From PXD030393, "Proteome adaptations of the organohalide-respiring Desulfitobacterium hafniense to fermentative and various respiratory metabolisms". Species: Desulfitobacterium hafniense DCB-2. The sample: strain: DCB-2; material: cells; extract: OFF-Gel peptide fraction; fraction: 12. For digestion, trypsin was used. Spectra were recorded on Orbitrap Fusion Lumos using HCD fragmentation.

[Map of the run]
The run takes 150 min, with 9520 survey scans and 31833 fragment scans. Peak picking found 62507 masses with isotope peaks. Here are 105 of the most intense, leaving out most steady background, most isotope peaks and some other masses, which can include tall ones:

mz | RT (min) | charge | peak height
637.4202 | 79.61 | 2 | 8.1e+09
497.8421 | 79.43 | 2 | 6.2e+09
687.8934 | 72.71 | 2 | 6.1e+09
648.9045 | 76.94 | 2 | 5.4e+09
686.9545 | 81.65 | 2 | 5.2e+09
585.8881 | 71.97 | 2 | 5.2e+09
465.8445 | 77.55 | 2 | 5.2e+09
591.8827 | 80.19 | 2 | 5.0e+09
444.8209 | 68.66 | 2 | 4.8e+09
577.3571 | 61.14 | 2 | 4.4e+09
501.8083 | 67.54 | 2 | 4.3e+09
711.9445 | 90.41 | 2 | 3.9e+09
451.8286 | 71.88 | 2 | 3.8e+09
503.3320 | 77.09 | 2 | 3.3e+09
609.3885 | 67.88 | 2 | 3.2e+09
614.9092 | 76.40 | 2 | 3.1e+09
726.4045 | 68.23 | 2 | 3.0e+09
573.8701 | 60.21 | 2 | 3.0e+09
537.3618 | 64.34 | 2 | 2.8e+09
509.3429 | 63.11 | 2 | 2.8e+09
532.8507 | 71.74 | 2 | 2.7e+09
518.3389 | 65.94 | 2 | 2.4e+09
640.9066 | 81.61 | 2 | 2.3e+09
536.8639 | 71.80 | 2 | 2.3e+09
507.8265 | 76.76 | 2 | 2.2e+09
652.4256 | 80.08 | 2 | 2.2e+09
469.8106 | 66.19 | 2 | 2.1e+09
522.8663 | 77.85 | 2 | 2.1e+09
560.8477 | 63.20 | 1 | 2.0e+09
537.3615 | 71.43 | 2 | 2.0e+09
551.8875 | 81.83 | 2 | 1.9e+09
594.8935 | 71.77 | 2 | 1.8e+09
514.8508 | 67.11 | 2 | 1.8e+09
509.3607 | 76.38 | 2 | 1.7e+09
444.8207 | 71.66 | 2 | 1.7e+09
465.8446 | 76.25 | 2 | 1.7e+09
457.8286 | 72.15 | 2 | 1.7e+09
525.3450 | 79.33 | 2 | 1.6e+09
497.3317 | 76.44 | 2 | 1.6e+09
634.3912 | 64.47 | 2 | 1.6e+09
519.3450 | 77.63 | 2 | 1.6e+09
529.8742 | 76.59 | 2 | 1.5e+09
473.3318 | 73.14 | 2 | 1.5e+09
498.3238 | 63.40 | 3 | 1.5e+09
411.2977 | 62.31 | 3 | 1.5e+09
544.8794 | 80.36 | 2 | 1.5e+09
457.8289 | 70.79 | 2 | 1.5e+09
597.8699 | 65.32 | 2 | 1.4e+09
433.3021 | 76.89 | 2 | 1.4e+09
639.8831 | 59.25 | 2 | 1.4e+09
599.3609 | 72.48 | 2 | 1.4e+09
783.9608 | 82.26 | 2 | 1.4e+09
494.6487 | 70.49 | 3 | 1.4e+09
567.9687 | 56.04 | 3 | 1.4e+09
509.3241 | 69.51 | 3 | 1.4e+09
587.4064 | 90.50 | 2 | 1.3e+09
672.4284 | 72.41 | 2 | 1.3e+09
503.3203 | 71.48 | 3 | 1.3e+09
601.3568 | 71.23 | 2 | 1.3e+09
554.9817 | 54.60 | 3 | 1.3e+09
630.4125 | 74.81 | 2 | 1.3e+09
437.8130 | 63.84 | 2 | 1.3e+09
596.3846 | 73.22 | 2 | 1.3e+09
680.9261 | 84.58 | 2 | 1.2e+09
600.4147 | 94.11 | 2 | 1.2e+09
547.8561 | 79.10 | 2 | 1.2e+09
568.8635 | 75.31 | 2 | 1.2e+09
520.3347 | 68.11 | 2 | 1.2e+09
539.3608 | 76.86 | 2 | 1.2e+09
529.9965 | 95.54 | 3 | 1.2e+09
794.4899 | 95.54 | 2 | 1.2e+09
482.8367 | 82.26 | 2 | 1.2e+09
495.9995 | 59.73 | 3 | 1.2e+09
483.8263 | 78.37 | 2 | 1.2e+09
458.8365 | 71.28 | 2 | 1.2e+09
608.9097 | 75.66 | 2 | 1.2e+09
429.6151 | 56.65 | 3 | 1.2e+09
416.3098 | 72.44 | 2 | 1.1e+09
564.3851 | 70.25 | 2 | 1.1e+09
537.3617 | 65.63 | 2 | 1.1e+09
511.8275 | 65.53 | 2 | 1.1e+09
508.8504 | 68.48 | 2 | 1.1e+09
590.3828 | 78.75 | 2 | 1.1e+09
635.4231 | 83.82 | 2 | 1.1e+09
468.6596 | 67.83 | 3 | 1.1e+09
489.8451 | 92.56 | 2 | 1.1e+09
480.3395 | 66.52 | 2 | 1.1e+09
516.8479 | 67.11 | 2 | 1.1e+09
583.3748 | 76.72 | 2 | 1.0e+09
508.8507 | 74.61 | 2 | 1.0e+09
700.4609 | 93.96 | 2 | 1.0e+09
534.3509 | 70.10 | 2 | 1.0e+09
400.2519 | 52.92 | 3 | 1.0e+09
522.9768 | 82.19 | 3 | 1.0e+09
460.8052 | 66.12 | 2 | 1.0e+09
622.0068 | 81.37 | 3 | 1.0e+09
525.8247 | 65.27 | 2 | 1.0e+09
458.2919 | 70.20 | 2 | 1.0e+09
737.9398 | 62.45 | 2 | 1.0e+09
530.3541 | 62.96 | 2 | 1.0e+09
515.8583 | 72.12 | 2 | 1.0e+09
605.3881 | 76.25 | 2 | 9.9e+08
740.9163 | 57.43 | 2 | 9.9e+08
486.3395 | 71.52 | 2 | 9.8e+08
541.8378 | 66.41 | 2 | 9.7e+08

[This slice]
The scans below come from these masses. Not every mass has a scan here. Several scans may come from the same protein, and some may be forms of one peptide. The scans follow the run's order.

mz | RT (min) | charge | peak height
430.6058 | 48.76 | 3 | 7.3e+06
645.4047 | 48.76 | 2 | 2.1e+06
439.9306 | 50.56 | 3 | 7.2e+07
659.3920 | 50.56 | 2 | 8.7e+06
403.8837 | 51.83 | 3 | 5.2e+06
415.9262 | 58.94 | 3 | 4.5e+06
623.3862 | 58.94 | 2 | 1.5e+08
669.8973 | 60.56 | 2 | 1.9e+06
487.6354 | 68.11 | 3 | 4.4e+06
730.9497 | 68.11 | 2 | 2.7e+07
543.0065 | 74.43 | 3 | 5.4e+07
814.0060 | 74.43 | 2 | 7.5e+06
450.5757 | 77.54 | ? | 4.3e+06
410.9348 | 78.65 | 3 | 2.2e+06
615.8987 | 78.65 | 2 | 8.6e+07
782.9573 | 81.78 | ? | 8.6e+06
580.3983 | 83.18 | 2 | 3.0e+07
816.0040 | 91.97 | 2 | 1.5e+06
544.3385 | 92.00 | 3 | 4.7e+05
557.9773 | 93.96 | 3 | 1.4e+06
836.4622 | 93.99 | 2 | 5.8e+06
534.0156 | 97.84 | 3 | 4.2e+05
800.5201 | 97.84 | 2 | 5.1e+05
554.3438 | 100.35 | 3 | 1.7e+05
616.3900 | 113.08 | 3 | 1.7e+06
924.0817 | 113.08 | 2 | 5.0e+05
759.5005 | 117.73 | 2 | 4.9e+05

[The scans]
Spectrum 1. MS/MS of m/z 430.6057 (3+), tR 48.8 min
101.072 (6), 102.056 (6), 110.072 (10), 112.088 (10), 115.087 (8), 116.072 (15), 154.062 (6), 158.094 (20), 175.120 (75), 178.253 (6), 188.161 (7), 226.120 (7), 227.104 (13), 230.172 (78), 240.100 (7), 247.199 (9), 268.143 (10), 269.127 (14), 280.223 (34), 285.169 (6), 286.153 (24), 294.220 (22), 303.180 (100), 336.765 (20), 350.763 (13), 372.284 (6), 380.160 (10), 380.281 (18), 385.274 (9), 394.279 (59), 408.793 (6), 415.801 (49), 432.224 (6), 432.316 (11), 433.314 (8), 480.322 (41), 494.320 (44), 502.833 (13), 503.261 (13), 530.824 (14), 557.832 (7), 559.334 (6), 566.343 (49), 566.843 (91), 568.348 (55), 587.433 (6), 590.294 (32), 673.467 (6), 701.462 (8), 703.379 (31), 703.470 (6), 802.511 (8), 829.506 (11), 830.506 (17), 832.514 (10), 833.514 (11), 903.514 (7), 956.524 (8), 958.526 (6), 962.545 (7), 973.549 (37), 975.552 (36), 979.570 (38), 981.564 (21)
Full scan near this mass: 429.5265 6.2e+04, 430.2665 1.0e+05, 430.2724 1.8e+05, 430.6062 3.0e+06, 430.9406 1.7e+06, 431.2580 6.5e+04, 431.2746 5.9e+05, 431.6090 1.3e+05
Candidate: [TMT6plex]-K[TMT6plex]ISAEQR, secure, 99%
Annotated peaks: 101.072 imm. Q, 102.056 imm. E, 112.088 imm. R-NH3, 158.094 y1-NH3, 175.120 y1, 230.172 whole tag, 285.169 y2-H2O, 286.153 y2-NH3, 294.220 b1^2, 303.180 y2, 350.763 b2^2, 385.274 b3-H2O^2, 394.279 b3^2, 432.224 y3, 494.320 b5^2, 503.261 y4, 587.433 b1, 590.294 y5, 703.379 y6

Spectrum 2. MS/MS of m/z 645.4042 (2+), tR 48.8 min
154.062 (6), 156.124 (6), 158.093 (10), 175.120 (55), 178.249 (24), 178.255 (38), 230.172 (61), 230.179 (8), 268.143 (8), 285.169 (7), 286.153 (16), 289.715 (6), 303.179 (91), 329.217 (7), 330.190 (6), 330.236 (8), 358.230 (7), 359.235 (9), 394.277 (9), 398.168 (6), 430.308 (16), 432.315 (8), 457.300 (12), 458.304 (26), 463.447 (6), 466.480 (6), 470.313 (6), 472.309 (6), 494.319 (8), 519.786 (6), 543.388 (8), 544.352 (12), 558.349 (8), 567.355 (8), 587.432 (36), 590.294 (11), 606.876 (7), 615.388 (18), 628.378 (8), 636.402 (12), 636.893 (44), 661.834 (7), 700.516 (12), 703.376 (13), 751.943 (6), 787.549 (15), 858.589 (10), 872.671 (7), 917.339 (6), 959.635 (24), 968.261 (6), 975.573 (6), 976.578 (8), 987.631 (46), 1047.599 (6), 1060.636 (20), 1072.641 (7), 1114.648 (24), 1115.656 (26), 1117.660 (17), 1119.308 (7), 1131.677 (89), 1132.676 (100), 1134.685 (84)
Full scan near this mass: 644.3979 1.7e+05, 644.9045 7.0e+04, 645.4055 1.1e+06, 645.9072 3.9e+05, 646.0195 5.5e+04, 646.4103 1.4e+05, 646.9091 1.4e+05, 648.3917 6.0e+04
Same neutral mass as scan 1, at another charge and at about the same time. Shared peaks include that scan's b1, b5^2, y1, y2, y5 and y6.
Candidate: [TMT6plex]-K[TMT6plex]ISAEQR, secure, 99%
Annotated peaks: 158.093 y1-NH3, 175.120 y1, 230.172 whole tag, 285.169 y2-H2O, 286.153 y2-NH3, 303.179 y2, 494.319 b5^2, 558.349 b6^2, 587.432 b1, 590.294 y5, 636.402 parent-H2O^2, 636.893 parent-NH3^2, 700.516 b2, 703.376 y6, 787.549 b3, 858.589 b4, 959.635 a5, 987.631 b5

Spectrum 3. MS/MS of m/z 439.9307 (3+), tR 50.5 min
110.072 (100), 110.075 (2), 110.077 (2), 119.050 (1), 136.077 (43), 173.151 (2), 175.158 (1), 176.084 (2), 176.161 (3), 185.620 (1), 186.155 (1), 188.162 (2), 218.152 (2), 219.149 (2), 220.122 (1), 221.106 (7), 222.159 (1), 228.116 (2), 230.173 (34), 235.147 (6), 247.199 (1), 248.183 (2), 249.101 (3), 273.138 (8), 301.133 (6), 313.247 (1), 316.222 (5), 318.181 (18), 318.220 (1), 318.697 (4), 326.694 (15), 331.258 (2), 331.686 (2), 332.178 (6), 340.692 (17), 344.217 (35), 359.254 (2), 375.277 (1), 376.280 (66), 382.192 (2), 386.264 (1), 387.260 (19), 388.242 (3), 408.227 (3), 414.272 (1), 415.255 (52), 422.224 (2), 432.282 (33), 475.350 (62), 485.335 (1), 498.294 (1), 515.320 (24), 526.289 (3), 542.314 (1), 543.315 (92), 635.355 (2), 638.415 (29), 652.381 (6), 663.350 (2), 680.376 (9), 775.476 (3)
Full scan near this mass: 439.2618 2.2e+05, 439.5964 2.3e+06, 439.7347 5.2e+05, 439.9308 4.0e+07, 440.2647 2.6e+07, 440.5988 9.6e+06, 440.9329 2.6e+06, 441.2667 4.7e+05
Candidate: [TMT6plex]-NAQHYVK[TMT6plex], secure, 99%
Annotated peaks: 110.072 imm. H, 136.077 imm. Y, 230.173 whole tag, 273.138 int HY-CO, 301.133 int HY, 316.222 a1, 331.686 b4-H2O^2, 332.178 b4-NH3^2, 340.692 b4^2, 344.217 b1, 359.254 y1-NH3, 376.280 y1, 387.260 a2, 388.242 y4^2, 415.255 b2, 422.224 b5^2, 475.350 y2, 515.320 a3, 526.289 b3-NH3, 543.315 b3, 638.415 y3, 652.381 a4, 663.350 b4-NH3, 680.376 b4, 775.476 y4

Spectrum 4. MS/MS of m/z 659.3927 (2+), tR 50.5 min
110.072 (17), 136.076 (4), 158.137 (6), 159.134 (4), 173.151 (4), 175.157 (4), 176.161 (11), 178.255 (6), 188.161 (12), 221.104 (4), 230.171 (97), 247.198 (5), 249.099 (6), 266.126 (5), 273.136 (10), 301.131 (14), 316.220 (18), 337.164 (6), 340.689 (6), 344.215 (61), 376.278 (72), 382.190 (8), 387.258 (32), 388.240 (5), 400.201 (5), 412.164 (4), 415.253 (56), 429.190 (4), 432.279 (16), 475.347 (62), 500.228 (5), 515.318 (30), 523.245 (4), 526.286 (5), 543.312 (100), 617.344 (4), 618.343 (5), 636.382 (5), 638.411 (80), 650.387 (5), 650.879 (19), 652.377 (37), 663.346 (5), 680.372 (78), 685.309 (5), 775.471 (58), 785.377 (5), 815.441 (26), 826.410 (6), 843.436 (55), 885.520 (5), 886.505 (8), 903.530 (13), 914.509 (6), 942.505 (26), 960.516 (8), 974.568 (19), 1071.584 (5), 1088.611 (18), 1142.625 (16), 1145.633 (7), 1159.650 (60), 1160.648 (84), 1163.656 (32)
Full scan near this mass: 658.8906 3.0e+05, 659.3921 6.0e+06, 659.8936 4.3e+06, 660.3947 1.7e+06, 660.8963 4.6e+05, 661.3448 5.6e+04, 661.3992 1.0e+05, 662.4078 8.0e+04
The same neutral mass as scan 3, at another charge and at about the same time. Recurring here: scan 3's b3, b4, b4^2, y1, y2, y3, y4 and y4^2.
Candidate: [TMT6plex]-NAQHYVK[TMT6plex], secure, 99%
Annotated peaks: 110.072 imm. H, 136.076 imm. Y, 230.171 whole tag, 266.126 int QH, 273.136 int HY-CO, 301.131 int HY, 316.220 a1, 337.164 int AQH, 340.689 b4^2, 344.215 b1, 376.278 y1, 387.258 a2, 388.240 y4^2, 400.201 int HYV, 415.253 b2, 429.190 int QHY, 475.347 y2, 500.228 int AQHY, 515.318 a3, 526.286 b3-NH3, 543.312 b3, 638.411 y3, 650.387 parent-H2O^2, 650.879 parent-NH3^2, 652.377 a4, 663.346 b4-NH3, 680.372 b4, 775.471 y4, 815.441 a5, 826.410 b5-NH3, 843.436 b5, 886.505 y5-NH3, 903.530 y5, 914.509 a6, 942.505 b6, 974.568 y6

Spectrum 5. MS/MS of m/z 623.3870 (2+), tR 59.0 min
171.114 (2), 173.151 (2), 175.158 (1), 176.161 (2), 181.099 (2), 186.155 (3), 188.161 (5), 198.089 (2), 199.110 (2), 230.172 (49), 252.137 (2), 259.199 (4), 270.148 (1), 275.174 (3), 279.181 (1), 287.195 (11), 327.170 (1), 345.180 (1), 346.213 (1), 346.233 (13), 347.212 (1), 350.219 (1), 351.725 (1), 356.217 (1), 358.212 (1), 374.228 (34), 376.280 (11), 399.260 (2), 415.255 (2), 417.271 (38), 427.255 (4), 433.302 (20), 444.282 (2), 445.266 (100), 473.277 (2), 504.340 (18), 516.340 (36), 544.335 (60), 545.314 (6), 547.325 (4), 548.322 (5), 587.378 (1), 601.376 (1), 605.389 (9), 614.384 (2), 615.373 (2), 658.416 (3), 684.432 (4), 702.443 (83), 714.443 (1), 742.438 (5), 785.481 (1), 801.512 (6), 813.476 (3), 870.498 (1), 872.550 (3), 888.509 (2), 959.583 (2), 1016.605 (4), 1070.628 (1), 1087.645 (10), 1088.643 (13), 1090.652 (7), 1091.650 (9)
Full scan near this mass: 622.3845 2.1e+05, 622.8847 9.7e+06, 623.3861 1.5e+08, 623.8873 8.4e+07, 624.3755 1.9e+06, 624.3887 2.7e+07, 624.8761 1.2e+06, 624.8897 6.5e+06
Candidate: [TMT6plex]-GSAVPTAGK[TMT6plex], secure, 99%
Annotated peaks: 171.114 int AV, 181.099 int PT-H2O, 199.110 int PT, 230.172 whole tag, 252.137 int PTA-H2O, 259.199 a1, 270.148 int PTA, 287.195 b1, 327.170 int PTAG, 346.233 a2, 351.725 y5^2, 356.217 b2-H2O, 374.228 b2, 376.280 y1, 417.271 a3, 427.255 b3-H2O, 433.302 y2, 445.266 b3, 504.340 y3, 516.340 a4, 544.335 b4, 587.378 y4-H2O, 605.389 y4, 614.384 parent-H2O^2, 684.432 y5-H2O, 702.443 y5, 714.443 a6, 742.438 b6, 785.481 a7, 801.512 y6, 813.476 b7, 870.498 b8, 872.550 y7, 959.583 y8

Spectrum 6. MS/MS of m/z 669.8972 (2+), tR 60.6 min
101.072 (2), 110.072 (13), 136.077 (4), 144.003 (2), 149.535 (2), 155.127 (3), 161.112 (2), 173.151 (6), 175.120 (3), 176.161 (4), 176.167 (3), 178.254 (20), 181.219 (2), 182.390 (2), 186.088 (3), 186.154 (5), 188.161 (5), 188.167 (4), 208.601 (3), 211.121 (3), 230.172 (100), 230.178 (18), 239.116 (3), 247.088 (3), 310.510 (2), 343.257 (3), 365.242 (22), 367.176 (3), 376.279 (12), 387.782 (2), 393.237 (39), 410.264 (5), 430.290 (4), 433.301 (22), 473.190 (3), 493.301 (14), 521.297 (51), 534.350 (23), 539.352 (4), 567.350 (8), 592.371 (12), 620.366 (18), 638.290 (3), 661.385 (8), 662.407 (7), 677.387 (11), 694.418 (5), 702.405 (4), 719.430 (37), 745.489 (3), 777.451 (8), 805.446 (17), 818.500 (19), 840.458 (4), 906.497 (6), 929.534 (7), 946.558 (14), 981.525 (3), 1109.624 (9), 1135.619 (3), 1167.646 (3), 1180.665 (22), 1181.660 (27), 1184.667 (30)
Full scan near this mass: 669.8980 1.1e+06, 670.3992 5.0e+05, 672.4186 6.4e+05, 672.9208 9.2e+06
Candidate: [TMT6plex]-YQVGQTGK[TMT6plex], secure, 99%
Annotated peaks: 101.072 imm. Q, 136.077 imm. Y, 186.088 int GQ, 230.172 whole tag, 365.242 a1, 376.279 y1, 393.237 b1, 433.301 y2, 493.301 a2, 521.297 b2, 534.350 y3, 592.371 a3, 620.366 b3, 661.385 parent-NH3^2, 662.407 y4, 677.387 b4, 702.405 y5-NH3, 719.430 y5, 777.451 a5, 805.446 b5, 818.500 y6, 906.497 b6, 929.534 y7-NH3, 946.558 y7

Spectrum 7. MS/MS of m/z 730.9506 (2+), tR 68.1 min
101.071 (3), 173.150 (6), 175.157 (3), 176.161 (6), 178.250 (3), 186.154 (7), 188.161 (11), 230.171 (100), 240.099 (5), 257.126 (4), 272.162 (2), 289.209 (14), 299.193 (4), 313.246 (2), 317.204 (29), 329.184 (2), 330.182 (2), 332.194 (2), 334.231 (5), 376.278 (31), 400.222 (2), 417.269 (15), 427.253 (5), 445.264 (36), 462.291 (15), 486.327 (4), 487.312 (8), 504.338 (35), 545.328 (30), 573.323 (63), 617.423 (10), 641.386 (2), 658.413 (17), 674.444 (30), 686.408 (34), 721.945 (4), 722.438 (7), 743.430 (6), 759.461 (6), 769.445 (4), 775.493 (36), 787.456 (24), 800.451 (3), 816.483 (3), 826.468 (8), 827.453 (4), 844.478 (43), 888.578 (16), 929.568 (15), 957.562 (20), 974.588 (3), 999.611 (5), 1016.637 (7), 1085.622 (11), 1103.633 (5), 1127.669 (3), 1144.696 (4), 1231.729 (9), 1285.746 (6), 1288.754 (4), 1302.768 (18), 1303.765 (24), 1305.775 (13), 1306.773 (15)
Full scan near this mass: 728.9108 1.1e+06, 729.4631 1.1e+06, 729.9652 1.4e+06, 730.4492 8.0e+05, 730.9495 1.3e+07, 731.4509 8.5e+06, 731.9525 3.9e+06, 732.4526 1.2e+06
Candidate: [TMT6plex]-SQQLTGIQK[TMT6plex], secure, 99%
Annotated peaks: 101.071 imm. Q, 230.171 whole tag, 257.126 int QQ, 272.162 int LTG, 289.209 a1, 317.204 b1, 376.278 y1, 400.222 int QLTG, 417.269 a2, 427.253 b2-H2O, 445.264 b2, 486.327 y2-H2O, 487.312 y2-NH3, 504.338 y2, 545.328 a3, 573.323 b3, 617.423 y3, 658.413 a4, 674.444 y4, 686.408 b4, 721.945 parent-H2O^2, 722.438 parent-NH3^2, 759.461 a5, 769.445 b5-H2O, 775.493 y5, 787.456 b5, 816.483 a6, 826.468 b6-H2O, 827.453 b6-NH3, 844.478 b6, 888.578 y6, 929.568 a7, 957.562 b7, 999.611 y7-NH3, 1016.637 y7, 1085.622 b8, 1127.669 y8-NH3, 1144.696 y8

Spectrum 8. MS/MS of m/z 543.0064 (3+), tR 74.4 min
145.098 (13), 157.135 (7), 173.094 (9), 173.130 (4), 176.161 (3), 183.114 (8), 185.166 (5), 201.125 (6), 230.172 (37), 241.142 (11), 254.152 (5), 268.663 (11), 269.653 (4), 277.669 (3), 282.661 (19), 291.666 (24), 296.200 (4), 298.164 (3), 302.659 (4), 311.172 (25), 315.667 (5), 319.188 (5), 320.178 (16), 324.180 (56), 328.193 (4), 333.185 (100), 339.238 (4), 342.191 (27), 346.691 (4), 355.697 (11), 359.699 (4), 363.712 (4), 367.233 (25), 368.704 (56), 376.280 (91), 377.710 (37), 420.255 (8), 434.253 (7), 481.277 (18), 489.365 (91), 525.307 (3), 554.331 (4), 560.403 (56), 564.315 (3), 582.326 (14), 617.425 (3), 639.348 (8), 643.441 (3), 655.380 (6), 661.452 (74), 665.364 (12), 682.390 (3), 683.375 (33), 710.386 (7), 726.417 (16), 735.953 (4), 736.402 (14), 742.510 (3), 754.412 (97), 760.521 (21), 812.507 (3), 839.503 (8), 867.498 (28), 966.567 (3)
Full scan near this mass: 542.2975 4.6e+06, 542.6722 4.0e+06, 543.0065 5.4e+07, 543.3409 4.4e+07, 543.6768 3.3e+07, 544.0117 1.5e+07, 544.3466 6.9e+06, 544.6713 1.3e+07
Candidate: [TMT6plex]-HNTTAIVTALK[TMT6plex], secure, 99%
Annotated peaks: 145.098 int TA-CO, 173.094 int TA, 173.130 int VT-CO, 183.114 int VT-H2O, 201.125 int VT, 230.172 whole tag, 241.142 b2^2, 282.661 b3-H2O^2, 291.666 b3^2, 333.185 b4-H2O^2, 339.238 a1, 342.191 b4^2, 367.233 b1, 368.704 b5-H2O^2, 376.280 y1, 377.710 b5^2, 434.253 b6^2, 481.277 b2, 489.365 y2, 525.307 b8-H2O^2, 554.331 a3, 560.403 y3, 564.315 b3-H2O, 582.326 b3, 643.441 y4-H2O, 655.380 a4, 661.452 y4, 665.364 b4-H2O, 683.375 b4, 726.417 a5, 736.402 b5-H2O, 742.510 y5-H2O, 754.412 b5, 760.521 y5, 839.503 a6, 867.498 b6, 966.567 b7

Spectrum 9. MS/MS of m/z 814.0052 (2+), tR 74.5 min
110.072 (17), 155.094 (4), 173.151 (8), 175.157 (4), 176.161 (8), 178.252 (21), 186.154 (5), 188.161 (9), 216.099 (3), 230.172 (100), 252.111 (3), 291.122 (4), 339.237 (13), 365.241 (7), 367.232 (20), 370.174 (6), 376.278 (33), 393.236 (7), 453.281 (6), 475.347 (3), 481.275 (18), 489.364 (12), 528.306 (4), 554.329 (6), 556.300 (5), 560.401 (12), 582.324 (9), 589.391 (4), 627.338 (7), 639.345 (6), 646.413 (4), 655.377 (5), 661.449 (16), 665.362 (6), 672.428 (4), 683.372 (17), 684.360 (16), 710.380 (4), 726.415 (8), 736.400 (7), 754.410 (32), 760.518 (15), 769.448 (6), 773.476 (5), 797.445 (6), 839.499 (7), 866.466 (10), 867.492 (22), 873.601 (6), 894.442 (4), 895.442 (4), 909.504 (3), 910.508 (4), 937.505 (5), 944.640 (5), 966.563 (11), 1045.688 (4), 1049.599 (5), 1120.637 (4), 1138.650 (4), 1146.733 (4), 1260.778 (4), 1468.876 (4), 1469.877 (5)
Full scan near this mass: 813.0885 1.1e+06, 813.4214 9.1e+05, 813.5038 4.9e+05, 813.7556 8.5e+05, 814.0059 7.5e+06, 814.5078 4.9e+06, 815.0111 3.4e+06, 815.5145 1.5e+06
The same neutral mass as scan 8, in a different charge state and at about the same time. Recurring here: scan 8's b5, b6, b7, y1, y2, y3, y4 and y5.
Candidate: [TMT6plex]-HNTTAIVTALK[TMT6plex], secure, 99%
Annotated peaks: 110.072 imm. H, 216.099 int NT, 230.172 whole tag, 339.237 a1, 367.232 b1, 376.278 y1, 453.281 a2, 481.275 b2, 489.364 y2, 554.329 a3, 560.401 y3, 582.324 b3, 655.377 a4, 661.449 y4, 665.362 b4-H2O, 683.372 b4, 726.415 a5, 736.400 b5-H2O, 754.410 b5, 760.518 y5, 839.499 a6, 867.492 b6, 873.601 y6, 944.640 y7, 966.563 b7, 1045.688 y8, 1049.599 b8-H2O, 1120.637 b9-H2O, 1138.650 b9, 1146.733 y9, 1260.778 y10

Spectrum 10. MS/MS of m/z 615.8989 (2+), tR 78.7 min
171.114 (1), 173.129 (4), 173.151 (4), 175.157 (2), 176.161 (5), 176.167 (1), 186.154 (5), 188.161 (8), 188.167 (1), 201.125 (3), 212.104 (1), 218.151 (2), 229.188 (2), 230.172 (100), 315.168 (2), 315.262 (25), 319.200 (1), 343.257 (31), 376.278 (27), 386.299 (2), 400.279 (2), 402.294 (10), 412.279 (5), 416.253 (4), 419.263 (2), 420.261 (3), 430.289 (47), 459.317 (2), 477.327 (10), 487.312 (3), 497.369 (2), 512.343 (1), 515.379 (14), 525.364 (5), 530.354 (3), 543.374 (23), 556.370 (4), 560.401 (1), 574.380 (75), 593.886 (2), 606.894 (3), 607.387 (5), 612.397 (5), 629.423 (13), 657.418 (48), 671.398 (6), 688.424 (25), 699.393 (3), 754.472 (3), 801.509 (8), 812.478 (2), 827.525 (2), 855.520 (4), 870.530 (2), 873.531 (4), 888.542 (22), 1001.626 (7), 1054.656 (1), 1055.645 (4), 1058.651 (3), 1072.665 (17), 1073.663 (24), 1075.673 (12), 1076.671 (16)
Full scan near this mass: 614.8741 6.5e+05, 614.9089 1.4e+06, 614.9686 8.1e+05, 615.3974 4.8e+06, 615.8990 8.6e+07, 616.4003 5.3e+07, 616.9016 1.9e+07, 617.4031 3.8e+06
Candidate: [TMT6plex]-LSLNPTK[TMT6plex], secure, 99%
Annotated peaks: 173.129 int SL-CO, 201.125 int SL, 212.104 int NP, 230.172 whole tag, 315.168 int SLN, 315.262 a1, 343.257 b1, 376.278 y1, 402.294 a2, 412.279 b2-H2O, 430.289 b2, 459.317 y2-H2O, 477.327 y2, 515.379 a3, 525.364 b3-H2O, 543.374 b3, 556.370 y3-H2O, 574.380 y3, 606.894 parent-H2O^2, 607.387 parent-NH3^2, 629.423 a4, 657.418 b4, 671.398 y4-NH3, 688.424 y4, 754.472 b5, 801.509 y5, 827.525 a6, 855.520 b6, 870.530 y6-H2O, 888.542 y6

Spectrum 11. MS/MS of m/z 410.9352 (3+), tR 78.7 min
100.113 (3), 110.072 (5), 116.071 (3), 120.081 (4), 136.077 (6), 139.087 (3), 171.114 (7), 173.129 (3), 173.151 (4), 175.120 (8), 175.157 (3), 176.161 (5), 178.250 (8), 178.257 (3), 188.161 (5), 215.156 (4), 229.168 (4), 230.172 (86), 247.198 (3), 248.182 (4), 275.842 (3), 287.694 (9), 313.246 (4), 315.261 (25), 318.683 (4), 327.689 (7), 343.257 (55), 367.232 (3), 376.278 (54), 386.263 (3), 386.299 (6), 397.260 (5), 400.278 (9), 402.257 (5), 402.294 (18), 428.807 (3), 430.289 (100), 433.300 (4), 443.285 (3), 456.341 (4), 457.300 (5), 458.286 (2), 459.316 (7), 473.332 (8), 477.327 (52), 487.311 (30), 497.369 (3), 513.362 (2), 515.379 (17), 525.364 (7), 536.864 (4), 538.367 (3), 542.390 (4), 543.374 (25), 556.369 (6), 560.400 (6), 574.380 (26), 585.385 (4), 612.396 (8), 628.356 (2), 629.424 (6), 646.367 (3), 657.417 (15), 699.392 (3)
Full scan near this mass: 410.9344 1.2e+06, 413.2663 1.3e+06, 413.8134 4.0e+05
Same neutral mass as scan 10, at another charge and at about the same time. Recurring here: that scan's b1, b2, b3, b4, y1, y2 and y3.
Candidate: [TMT6plex]-LSLNPTK[TMT6plex], probable, 95%
Annotated peaks: 230.172 whole tag, 287.694 y3^2, 315.261 a1, 343.257 b1, 376.278 y1, 402.294 a2, 430.289 b2, 459.316 y2-H2O, 477.327 y2, 515.379 a3, 525.364 b3-H2O, 543.374 b3, 556.369 y3-H2O, 574.380 y3, 629.424 a4, 657.417 b4

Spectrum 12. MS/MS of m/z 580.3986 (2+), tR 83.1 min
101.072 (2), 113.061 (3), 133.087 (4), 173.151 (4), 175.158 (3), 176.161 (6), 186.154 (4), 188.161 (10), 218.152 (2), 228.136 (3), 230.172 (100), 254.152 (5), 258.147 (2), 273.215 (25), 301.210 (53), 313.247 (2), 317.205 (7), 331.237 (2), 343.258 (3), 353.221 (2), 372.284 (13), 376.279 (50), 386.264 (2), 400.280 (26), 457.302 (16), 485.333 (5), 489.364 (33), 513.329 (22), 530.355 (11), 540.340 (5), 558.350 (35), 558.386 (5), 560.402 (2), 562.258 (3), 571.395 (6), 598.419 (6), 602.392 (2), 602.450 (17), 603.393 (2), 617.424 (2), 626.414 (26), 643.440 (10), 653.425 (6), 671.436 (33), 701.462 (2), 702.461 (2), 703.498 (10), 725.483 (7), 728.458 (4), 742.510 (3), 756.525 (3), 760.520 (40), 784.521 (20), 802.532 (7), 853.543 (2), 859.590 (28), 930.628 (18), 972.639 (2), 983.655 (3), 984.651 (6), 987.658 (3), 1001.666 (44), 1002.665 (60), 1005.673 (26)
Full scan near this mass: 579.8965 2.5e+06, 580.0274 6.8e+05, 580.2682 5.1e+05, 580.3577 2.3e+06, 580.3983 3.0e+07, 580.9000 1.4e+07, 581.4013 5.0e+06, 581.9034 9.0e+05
Candidate: [TMT6plex]-AVGTLLK[TMT6plex], probable, 95%
Annotated peaks: 230.172 whole tag, 258.147 int VGT, 273.215 a1, 301.210 b1, 372.284 a2, 376.279 y1, 400.280 b2, 457.302 b3, 489.364 y2, 530.355 a4, 540.340 b4-H2O, 558.350 b4, 571.395 parent-H2O^2, 602.450 y3, 643.440 a5, 653.425 b5-H2O, 671.436 b5, 703.498 y4, 742.510 y5-H2O, 756.525 a6, 760.520 y5, 784.521 b6, 859.590 y6

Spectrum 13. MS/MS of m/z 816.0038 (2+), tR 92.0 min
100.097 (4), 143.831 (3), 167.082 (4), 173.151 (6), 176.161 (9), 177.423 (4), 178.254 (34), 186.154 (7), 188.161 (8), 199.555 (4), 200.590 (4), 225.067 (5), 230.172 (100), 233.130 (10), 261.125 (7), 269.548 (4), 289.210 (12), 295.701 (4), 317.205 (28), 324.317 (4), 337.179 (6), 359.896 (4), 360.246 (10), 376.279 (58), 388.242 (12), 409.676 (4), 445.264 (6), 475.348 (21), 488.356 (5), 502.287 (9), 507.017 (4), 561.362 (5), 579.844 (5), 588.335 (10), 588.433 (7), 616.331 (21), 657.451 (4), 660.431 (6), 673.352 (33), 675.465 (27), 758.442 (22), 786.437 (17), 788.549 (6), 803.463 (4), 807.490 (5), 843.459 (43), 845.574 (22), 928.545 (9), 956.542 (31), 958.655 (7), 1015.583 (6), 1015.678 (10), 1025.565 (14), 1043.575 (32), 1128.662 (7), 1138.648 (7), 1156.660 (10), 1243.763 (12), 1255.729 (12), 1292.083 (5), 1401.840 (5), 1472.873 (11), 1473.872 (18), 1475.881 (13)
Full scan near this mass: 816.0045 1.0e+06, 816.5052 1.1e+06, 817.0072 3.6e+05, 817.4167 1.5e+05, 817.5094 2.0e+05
Candidate: [TMT6plex]-SAGGNGLGLSLVK[TMT6plex], secure, 99%
Annotated peaks: 230.172 whole tag, 289.210 a1, 317.205 b1, 360.246 a2, 376.279 y1, 388.242 b2, 445.264 b3, 475.348 y2, 502.287 b4, 588.335 a5, 588.433 y3, 616.331 b5, 657.451 y4-H2O, 673.352 b6, 675.465 y4, 758.442 a7, 786.437 b7, 788.549 y5, 807.490 parent-NH3^2, 843.459 b8, 845.574 y6, 928.545 a9, 956.542 b9, 958.655 y7, 1015.583 a10, 1015.678 y8, 1025.565 b10-H2O, 1043.575 b10, 1128.662 a11, 1138.648 b11-H2O, 1156.660 b11, 1243.763 y11, 1255.729 b12

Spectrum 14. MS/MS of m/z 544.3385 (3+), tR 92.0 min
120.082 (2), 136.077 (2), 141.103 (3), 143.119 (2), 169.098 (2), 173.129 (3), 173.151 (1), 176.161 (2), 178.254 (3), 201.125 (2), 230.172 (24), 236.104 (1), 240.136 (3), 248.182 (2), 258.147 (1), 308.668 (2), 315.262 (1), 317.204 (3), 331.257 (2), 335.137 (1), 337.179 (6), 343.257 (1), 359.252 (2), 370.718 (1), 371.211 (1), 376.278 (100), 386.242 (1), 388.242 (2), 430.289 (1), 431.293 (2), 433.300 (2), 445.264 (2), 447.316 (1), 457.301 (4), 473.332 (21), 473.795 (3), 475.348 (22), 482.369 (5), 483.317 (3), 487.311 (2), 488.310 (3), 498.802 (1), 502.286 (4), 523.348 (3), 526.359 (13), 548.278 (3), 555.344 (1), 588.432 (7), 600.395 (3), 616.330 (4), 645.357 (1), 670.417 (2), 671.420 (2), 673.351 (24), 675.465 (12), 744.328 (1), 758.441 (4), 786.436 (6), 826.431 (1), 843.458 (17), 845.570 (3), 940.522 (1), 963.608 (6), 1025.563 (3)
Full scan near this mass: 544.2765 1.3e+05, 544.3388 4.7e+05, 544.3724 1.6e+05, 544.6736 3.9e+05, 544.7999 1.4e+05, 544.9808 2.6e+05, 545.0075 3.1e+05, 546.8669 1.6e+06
Same neutral mass as scan 13, at another charge and at about the same time. The peaks in common include that scan's b6, b7, b8, y1, y2, y3, y4 and y6.
Candidate: [TMT6plex]-SAGGNGLGLSLVK[TMT6plex], secure, 99%
Annotated peaks: 173.129 int LS-CO, 201.125 int LS, 230.172 whole tag, 240.136 int GLS-H2O, 258.147 int GLS, 317.204 b1, 359.252 y1-NH3, 376.278 y1, 388.242 b2, 445.264 b3, 475.348 y2, 502.286 b4, 588.432 y3, 616.330 b5, 645.357 a6, 673.351 b6, 675.465 y4, 758.441 a7, 786.436 b7, 826.431 b8-NH3, 843.458 b8, 845.570 y6, 1025.563 b10-H2O

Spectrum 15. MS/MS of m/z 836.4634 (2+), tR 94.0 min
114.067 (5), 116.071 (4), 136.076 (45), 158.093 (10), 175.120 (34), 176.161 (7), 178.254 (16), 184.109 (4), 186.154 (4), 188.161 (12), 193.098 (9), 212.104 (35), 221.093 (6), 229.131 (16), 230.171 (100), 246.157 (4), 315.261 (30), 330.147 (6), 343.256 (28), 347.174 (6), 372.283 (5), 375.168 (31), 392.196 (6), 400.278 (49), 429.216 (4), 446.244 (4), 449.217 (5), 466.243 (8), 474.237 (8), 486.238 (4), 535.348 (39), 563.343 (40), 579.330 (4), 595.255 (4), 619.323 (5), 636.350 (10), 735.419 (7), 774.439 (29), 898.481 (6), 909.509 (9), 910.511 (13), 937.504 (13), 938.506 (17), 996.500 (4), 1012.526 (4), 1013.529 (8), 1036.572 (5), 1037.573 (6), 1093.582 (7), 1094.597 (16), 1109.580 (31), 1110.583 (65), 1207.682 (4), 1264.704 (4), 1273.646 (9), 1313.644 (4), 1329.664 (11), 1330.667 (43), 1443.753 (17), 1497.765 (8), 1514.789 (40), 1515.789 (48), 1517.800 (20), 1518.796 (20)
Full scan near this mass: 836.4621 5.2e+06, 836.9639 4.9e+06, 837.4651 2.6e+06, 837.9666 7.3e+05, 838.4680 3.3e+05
Candidate: [TMT6plex]-LGYPNYVGLGYAR, secure, 99%
Annotated peaks: 136.076 imm. Y, 158.093 y1-NH3, 175.120 y1, 184.109 int PN-CO, 193.098 int GY-CO, 212.104 int PN, 221.093 int GY, 229.131 y2-NH3, 230.171 whole tag, 246.157 y2, 315.261 a1, 343.256 b1, 372.283 a2, 375.168 int YPN, 392.196 y3-NH3, 400.278 b2, 449.217 y4-NH3, 466.243 y4, 474.237 int PNYV, 535.348 a3, 563.343 b3, 579.330 y5, 619.323 y6-NH3, 636.350 y6, 735.419 y7, 774.439 b5, 898.481 y8, 909.509 a6, 937.504 b6, 1012.526 y9, 1036.572 b7, 1037.573 b7 isotope, 1109.580 y10, 1329.664 y12

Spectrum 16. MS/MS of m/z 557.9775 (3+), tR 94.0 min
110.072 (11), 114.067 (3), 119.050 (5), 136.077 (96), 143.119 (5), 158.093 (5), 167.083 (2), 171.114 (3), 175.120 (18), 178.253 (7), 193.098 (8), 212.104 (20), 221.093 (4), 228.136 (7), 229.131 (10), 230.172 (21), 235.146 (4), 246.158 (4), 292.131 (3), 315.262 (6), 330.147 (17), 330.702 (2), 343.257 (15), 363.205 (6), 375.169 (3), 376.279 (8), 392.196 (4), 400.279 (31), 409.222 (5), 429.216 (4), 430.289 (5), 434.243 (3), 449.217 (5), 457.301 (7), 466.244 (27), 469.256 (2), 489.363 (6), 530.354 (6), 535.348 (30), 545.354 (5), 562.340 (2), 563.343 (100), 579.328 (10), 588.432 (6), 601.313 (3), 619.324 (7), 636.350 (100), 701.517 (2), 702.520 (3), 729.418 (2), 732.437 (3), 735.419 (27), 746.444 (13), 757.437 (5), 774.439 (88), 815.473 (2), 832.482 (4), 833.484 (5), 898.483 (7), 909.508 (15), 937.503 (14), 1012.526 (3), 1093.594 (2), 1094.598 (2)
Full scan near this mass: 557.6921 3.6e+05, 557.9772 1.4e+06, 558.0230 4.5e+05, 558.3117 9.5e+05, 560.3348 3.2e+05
The same neutral mass as scan 15, at another charge and at about the same time. Recurring here: scan 15's y1, y2, y4, y5, y6, y7, y8 and y9.
Candidate: [TMT6plex]-LGYPNYVGLGYAR, secure, 99%
Annotated peaks: 136.077 imm. Y, 143.119 int GL-CO, 158.093 y1-NH3, 171.114 int GL, 175.120 y1, 193.098 int GY-CO, 212.104 int PN, 221.093 int GY, 228.136 int GLG, 229.131 y2-NH3, 230.172 whole tag, 246.158 y2, 292.131 int GYA, 315.262 a1, 343.257 b1, 375.169 int YPN, 392.196 y3-NH3, 400.279 b2, 409.222 y3, 449.217 y4-NH3, 466.244 y4, 535.348 a3, 563.343 b3, 579.328 y5, 619.324 y6-NH3, 636.350 y6, 735.419 y7, 746.444 a5, 774.439 b5, 898.483 y8, 909.508 a6, 937.503 b6, 1012.526 y9, 1093.594 b8, 1094.598 b8 isotope

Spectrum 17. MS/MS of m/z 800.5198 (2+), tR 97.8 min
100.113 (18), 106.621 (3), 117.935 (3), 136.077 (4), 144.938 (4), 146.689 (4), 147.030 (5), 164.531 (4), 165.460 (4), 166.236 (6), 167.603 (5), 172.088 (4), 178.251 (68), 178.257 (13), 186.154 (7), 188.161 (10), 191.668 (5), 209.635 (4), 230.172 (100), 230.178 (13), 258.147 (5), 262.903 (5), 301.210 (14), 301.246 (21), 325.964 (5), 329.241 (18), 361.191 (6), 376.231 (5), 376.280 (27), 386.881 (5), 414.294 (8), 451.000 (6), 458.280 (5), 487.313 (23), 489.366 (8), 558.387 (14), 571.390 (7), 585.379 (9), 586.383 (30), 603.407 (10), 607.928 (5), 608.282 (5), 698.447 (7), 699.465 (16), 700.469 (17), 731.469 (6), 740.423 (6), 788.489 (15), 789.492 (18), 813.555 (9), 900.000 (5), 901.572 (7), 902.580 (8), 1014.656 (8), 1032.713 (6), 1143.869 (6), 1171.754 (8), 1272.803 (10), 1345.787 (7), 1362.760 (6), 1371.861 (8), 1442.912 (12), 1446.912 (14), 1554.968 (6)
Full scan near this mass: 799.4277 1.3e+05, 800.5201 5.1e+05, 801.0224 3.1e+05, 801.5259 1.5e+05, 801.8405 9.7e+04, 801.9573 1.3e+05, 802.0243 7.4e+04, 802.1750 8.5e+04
Candidate: [TMT6plex]-VTGVLLGQNLK[TMT6plex], secure, 99%
Annotated peaks: 230.172 whole tag, 258.147 int TGV, 301.246 a1, 329.241 b1, 376.280 y1, 487.313 b3, 489.366 y2, 558.387 a4, 586.383 b4, 603.407 y3, 699.465 b5, 731.469 y4, 788.489 y5, 901.572 y6, 1014.656 y7

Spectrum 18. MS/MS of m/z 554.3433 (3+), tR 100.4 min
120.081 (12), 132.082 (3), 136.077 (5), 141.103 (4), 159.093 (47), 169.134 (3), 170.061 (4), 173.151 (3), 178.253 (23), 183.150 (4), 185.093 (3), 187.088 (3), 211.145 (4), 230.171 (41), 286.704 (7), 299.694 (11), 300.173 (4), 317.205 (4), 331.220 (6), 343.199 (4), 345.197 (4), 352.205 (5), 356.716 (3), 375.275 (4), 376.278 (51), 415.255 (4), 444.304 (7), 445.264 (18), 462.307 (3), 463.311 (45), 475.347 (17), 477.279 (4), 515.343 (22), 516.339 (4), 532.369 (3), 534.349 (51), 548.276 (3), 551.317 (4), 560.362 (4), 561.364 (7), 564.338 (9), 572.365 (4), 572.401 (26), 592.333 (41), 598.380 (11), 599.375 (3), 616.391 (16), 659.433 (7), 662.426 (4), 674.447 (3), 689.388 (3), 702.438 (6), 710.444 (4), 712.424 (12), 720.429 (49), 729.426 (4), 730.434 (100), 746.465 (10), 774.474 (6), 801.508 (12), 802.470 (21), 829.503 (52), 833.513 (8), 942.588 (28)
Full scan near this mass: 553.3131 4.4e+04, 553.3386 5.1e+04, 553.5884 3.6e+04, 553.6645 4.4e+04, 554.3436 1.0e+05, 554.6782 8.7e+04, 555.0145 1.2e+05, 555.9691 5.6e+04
Candidate: [TMT6plex]-SQFPLLSSPVK[TMT6plex], secure, 99%
Annotated peaks: 120.081 imm. F, 230.171 whole tag, 286.704 y3^2, 317.205 b1, 376.278 y1, 445.264 b2, 475.347 y2, 564.338 a3, 572.401 y3, 592.333 b3, 659.433 y4, 689.388 b4, 746.465 y5, 774.474 a5, 802.470 b5

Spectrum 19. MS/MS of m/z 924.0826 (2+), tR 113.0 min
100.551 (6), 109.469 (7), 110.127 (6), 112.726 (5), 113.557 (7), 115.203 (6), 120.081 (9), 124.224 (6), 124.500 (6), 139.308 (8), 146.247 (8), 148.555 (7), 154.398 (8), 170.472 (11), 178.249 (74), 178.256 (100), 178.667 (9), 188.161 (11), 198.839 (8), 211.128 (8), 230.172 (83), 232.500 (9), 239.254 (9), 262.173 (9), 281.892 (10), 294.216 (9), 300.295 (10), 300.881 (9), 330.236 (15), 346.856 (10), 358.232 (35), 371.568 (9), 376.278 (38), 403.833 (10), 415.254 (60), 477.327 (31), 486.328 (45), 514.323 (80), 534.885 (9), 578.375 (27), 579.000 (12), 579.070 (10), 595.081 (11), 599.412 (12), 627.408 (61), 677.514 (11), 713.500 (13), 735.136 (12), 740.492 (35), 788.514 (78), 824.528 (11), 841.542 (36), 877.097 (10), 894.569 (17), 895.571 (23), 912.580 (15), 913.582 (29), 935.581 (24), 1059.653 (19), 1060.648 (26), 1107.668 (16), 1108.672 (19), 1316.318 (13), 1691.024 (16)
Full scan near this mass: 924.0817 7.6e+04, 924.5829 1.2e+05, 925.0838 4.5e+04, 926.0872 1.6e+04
Candidate: [TMT6plex]-QGVLLTAFPLTTK[TMT6plex], secure, 99%
Annotated peaks: 120.081 imm. F, 230.172 whole tag, 330.236 a1, 358.232 b1, 376.278 y1, 415.254 b2, 477.327 y2, 486.328 a3, 514.323 b3, 578.375 y3, 599.412 a4, 627.408 b4, 740.492 b5, 788.514 y5, 841.542 b6, 894.569 b7-H2O, 912.580 b7, 935.581 y6, 1059.653 b8, 1107.668 y8, 1108.672 y8 isotope

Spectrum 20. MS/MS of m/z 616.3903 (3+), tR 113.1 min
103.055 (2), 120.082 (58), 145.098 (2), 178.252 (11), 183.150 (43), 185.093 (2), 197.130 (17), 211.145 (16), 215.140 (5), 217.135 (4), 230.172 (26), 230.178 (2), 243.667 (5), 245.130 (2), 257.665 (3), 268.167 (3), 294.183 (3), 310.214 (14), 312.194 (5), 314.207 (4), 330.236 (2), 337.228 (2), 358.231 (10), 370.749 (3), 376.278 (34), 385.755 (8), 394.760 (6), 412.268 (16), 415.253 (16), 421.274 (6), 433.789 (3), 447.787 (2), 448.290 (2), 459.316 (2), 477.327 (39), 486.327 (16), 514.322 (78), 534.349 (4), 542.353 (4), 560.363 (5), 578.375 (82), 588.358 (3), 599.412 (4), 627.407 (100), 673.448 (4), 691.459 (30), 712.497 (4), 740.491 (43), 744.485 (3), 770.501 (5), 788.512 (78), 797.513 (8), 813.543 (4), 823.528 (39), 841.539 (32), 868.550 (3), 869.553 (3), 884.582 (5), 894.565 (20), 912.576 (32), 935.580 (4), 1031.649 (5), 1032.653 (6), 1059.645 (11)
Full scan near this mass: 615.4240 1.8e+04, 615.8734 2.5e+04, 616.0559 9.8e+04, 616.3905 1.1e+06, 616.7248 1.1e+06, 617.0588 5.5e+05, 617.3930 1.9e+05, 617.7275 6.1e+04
Same neutral mass as scan 19, at another charge and at about the same time. The peaks in common include that scan's b6, b7, b8, y1, y2, y3, y5 and y6.
Candidate: [TMT6plex]-QGVLLTAFPLTTK[TMT6plex], secure, 99%
Annotated peaks: 120.082 imm. F, 183.150 int PL-CO, 197.130 int LT-H2O, 211.145 int PL, 215.140 int LT, 217.135 int FP-CO, 230.172 whole tag, 245.130 int FP, 294.183 int PLT-H2O, 312.194 int PLT, 330.236 a1, 337.228 y4-H2O^2, 358.231 b1, 376.278 y1, 385.755 y5-H2O^2, 394.760 y5^2, 415.253 b2, 459.316 y2-H2O, 477.327 y2, 486.327 a3, 514.322 b3, 560.363 y3-H2O, 578.375 y3, 599.412 a4, 627.407 b4, 673.448 y4-H2O, 691.459 y4, 712.497 a5, 740.491 b5, 770.501 y5-H2O, 788.512 y5, 813.543 a6, 823.528 b6-H2O, 841.539 b6, 884.582 a7, 894.565 b7-H2O, 912.576 b7, 935.580 y6, 1031.649 a8, 1032.653 a8 isotope, 1059.645 b8

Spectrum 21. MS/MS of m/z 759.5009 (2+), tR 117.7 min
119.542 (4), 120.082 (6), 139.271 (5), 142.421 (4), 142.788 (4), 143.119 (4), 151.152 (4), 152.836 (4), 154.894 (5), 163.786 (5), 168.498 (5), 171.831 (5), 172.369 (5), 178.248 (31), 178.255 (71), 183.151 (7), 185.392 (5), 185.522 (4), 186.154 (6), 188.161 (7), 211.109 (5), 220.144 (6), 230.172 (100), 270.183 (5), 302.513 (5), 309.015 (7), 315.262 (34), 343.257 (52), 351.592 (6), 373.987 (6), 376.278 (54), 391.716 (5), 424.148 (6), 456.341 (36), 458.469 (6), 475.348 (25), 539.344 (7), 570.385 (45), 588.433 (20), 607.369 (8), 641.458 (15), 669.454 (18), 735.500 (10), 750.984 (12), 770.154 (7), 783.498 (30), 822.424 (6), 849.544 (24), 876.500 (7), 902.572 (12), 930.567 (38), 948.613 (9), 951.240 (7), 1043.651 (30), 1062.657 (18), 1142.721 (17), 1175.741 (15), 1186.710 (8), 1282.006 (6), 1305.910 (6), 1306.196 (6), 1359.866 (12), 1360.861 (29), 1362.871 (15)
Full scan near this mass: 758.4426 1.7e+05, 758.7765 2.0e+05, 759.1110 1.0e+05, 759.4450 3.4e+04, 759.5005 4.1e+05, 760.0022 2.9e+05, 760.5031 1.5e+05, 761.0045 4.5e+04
Candidate: [TMT6plex]-LLNVNFLVK[TMT6plex], secure, 99%
Annotated peaks: 120.082 imm. F, 230.172 whole tag, 315.262 a1, 343.257 b1, 376.278 y1, 456.341 b2, 475.348 y2, 570.385 b3, 588.433 y3, 641.458 a4, 669.454 b4, 735.500 y4, 750.984 parent-NH3^2, 783.498 b5, 849.544 y5, 902.572 a6, 930.567 b6, 948.613 y6, 1043.651 b7, 1062.657 y7, 1142.721 b8, 1175.741 y8

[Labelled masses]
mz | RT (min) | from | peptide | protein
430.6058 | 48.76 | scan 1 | [TMT6plex]-K[TMT6plex]ISAEQR | Flagellar motor switch protein FliG (B8FTR5)
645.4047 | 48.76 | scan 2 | [TMT6plex]-K[TMT6plex]ISAEQR | Flagellar motor switch protein FliG (B8FTR5)
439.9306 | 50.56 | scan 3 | [TMT6plex]-NAQHYVK[TMT6plex] | Periplasmic solute binding protein (B8FYU8)
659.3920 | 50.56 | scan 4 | [TMT6plex]-NAQHYVK[TMT6plex] | Periplasmic solute binding protein (B8FYU8)
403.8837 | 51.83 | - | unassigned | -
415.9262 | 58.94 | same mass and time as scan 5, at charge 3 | [TMT6plex]-GSAVPTAGK[TMT6plex] | PSP1 domain protein (B8FY26)
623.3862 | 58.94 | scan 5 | [TMT6plex]-GSAVPTAGK[TMT6plex] | PSP1 domain protein (B8FY26)
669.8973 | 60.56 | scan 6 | [TMT6plex]-YQVGQTGK[TMT6plex] | Electron transfer flavoprotein alpha/beta-subunit (B8FWN7)
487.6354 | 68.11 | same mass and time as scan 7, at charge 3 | [TMT6plex]-SQQLTGIQK[TMT6plex] | Flagellar motor switch protein FliG (B8FTR5)
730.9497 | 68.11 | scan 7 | [TMT6plex]-SQQLTGIQK[TMT6plex] | Flagellar motor switch protein FliG (B8FTR5)
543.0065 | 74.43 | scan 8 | [TMT6plex]-HNTTAIVTALK[TMT6plex] | Periplasmic solute binding protein (B8FYU8)
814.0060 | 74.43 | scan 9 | [TMT6plex]-HNTTAIVTALK[TMT6plex] | Periplasmic solute binding protein (B8FYU8)
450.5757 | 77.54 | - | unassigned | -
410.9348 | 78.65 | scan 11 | [TMT6plex]-LSLNPTK[TMT6plex] | PSP1 domain protein (B8FY26)
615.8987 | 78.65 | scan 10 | [TMT6plex]-LSLNPTK[TMT6plex] | PSP1 domain protein (B8FY26)
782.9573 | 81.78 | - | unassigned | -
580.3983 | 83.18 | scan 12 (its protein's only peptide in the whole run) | [TMT6plex]-AVGTLLK[TMT6plex] | RNA binding S1 domain protein (B8FYK3) (rests on one peptide)
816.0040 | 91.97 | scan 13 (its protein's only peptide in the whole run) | [TMT6plex]-SAGGNGLGLSLVK[TMT6plex] | histidine kinase (B8FPX3) (rests on one peptide)
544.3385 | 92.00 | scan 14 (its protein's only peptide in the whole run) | [TMT6plex]-SAGGNGLGLSLVK[TMT6plex] | histidine kinase (B8FPX3) (rests on one peptide)
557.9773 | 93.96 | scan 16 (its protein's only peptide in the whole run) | [TMT6plex]-LGYPNYVGLGYAR | Oligoendopeptidase, M3 family (B8FYP3) (rests on one peptide)
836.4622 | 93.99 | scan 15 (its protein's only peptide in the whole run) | [TMT6plex]-LGYPNYVGLGYAR | Oligoendopeptidase, M3 family (B8FYP3) (rests on one peptide)
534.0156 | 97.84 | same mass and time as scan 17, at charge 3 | [TMT6plex]-VTGVLLGQNLK[TMT6plex] | Electron transfer flavoprotein alpha/beta-subunit (B8FWN7)
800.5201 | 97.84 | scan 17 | [TMT6plex]-VTGVLLGQNLK[TMT6plex] | Electron transfer flavoprotein alpha/beta-subunit (B8FWN7)
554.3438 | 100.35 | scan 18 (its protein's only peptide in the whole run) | [TMT6plex]-SQFPLLSSPVK[TMT6plex] | NADH:flavin oxidoreductase/NADH oxidase (B8FZK9) (rests on one peptide)
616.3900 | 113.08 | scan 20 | [TMT6plex]-QGVLLTAFPLTTK[TMT6plex] | PF13835 domain protein (B8FVU8)
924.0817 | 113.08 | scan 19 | [TMT6plex]-QGVLLTAFPLTTK[TMT6plex] | PF13835 domain protein (B8FVU8)
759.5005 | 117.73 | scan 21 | [TMT6plex]-LLNVNFLVK[TMT6plex] | PF13835 domain protein (B8FVU8)

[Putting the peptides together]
- Scans 1, 2 and 7: 2 peptides of Flagellar motor switch protein FliG (Dhaf_4149, B8FTR5). These scans cover residues 2-10 and 47-53 of its 334 residues.
- Scans 3, 4, 8 and 9: 2 peptides of Periplasmic solute binding protein (Dhaf_2998, B8FYU8). These scans cover residues 167-173 and 318-328 of its 328 residues.
- Scans 5, 10 and 11: 2 peptides of PSP1 domain protein (Dhaf_0062, B8FY26). These scans cover residues 187-193 and 254-262 of its 282 residues.
- Scans 6 and 17: 2 peptides of Electron transfer flavoprotein alpha/beta-subunit (Dhaf_4534, B8FWN7). These scans cover residues 38-48 and 254-261 of its 328 residues.
- Scans 19, 20 and 21: 2 peptides of PF13835 domain protein (Dhaf_0669, B8FVU8). These scans cover residues 20-28 and 98-110 of its 202 residues.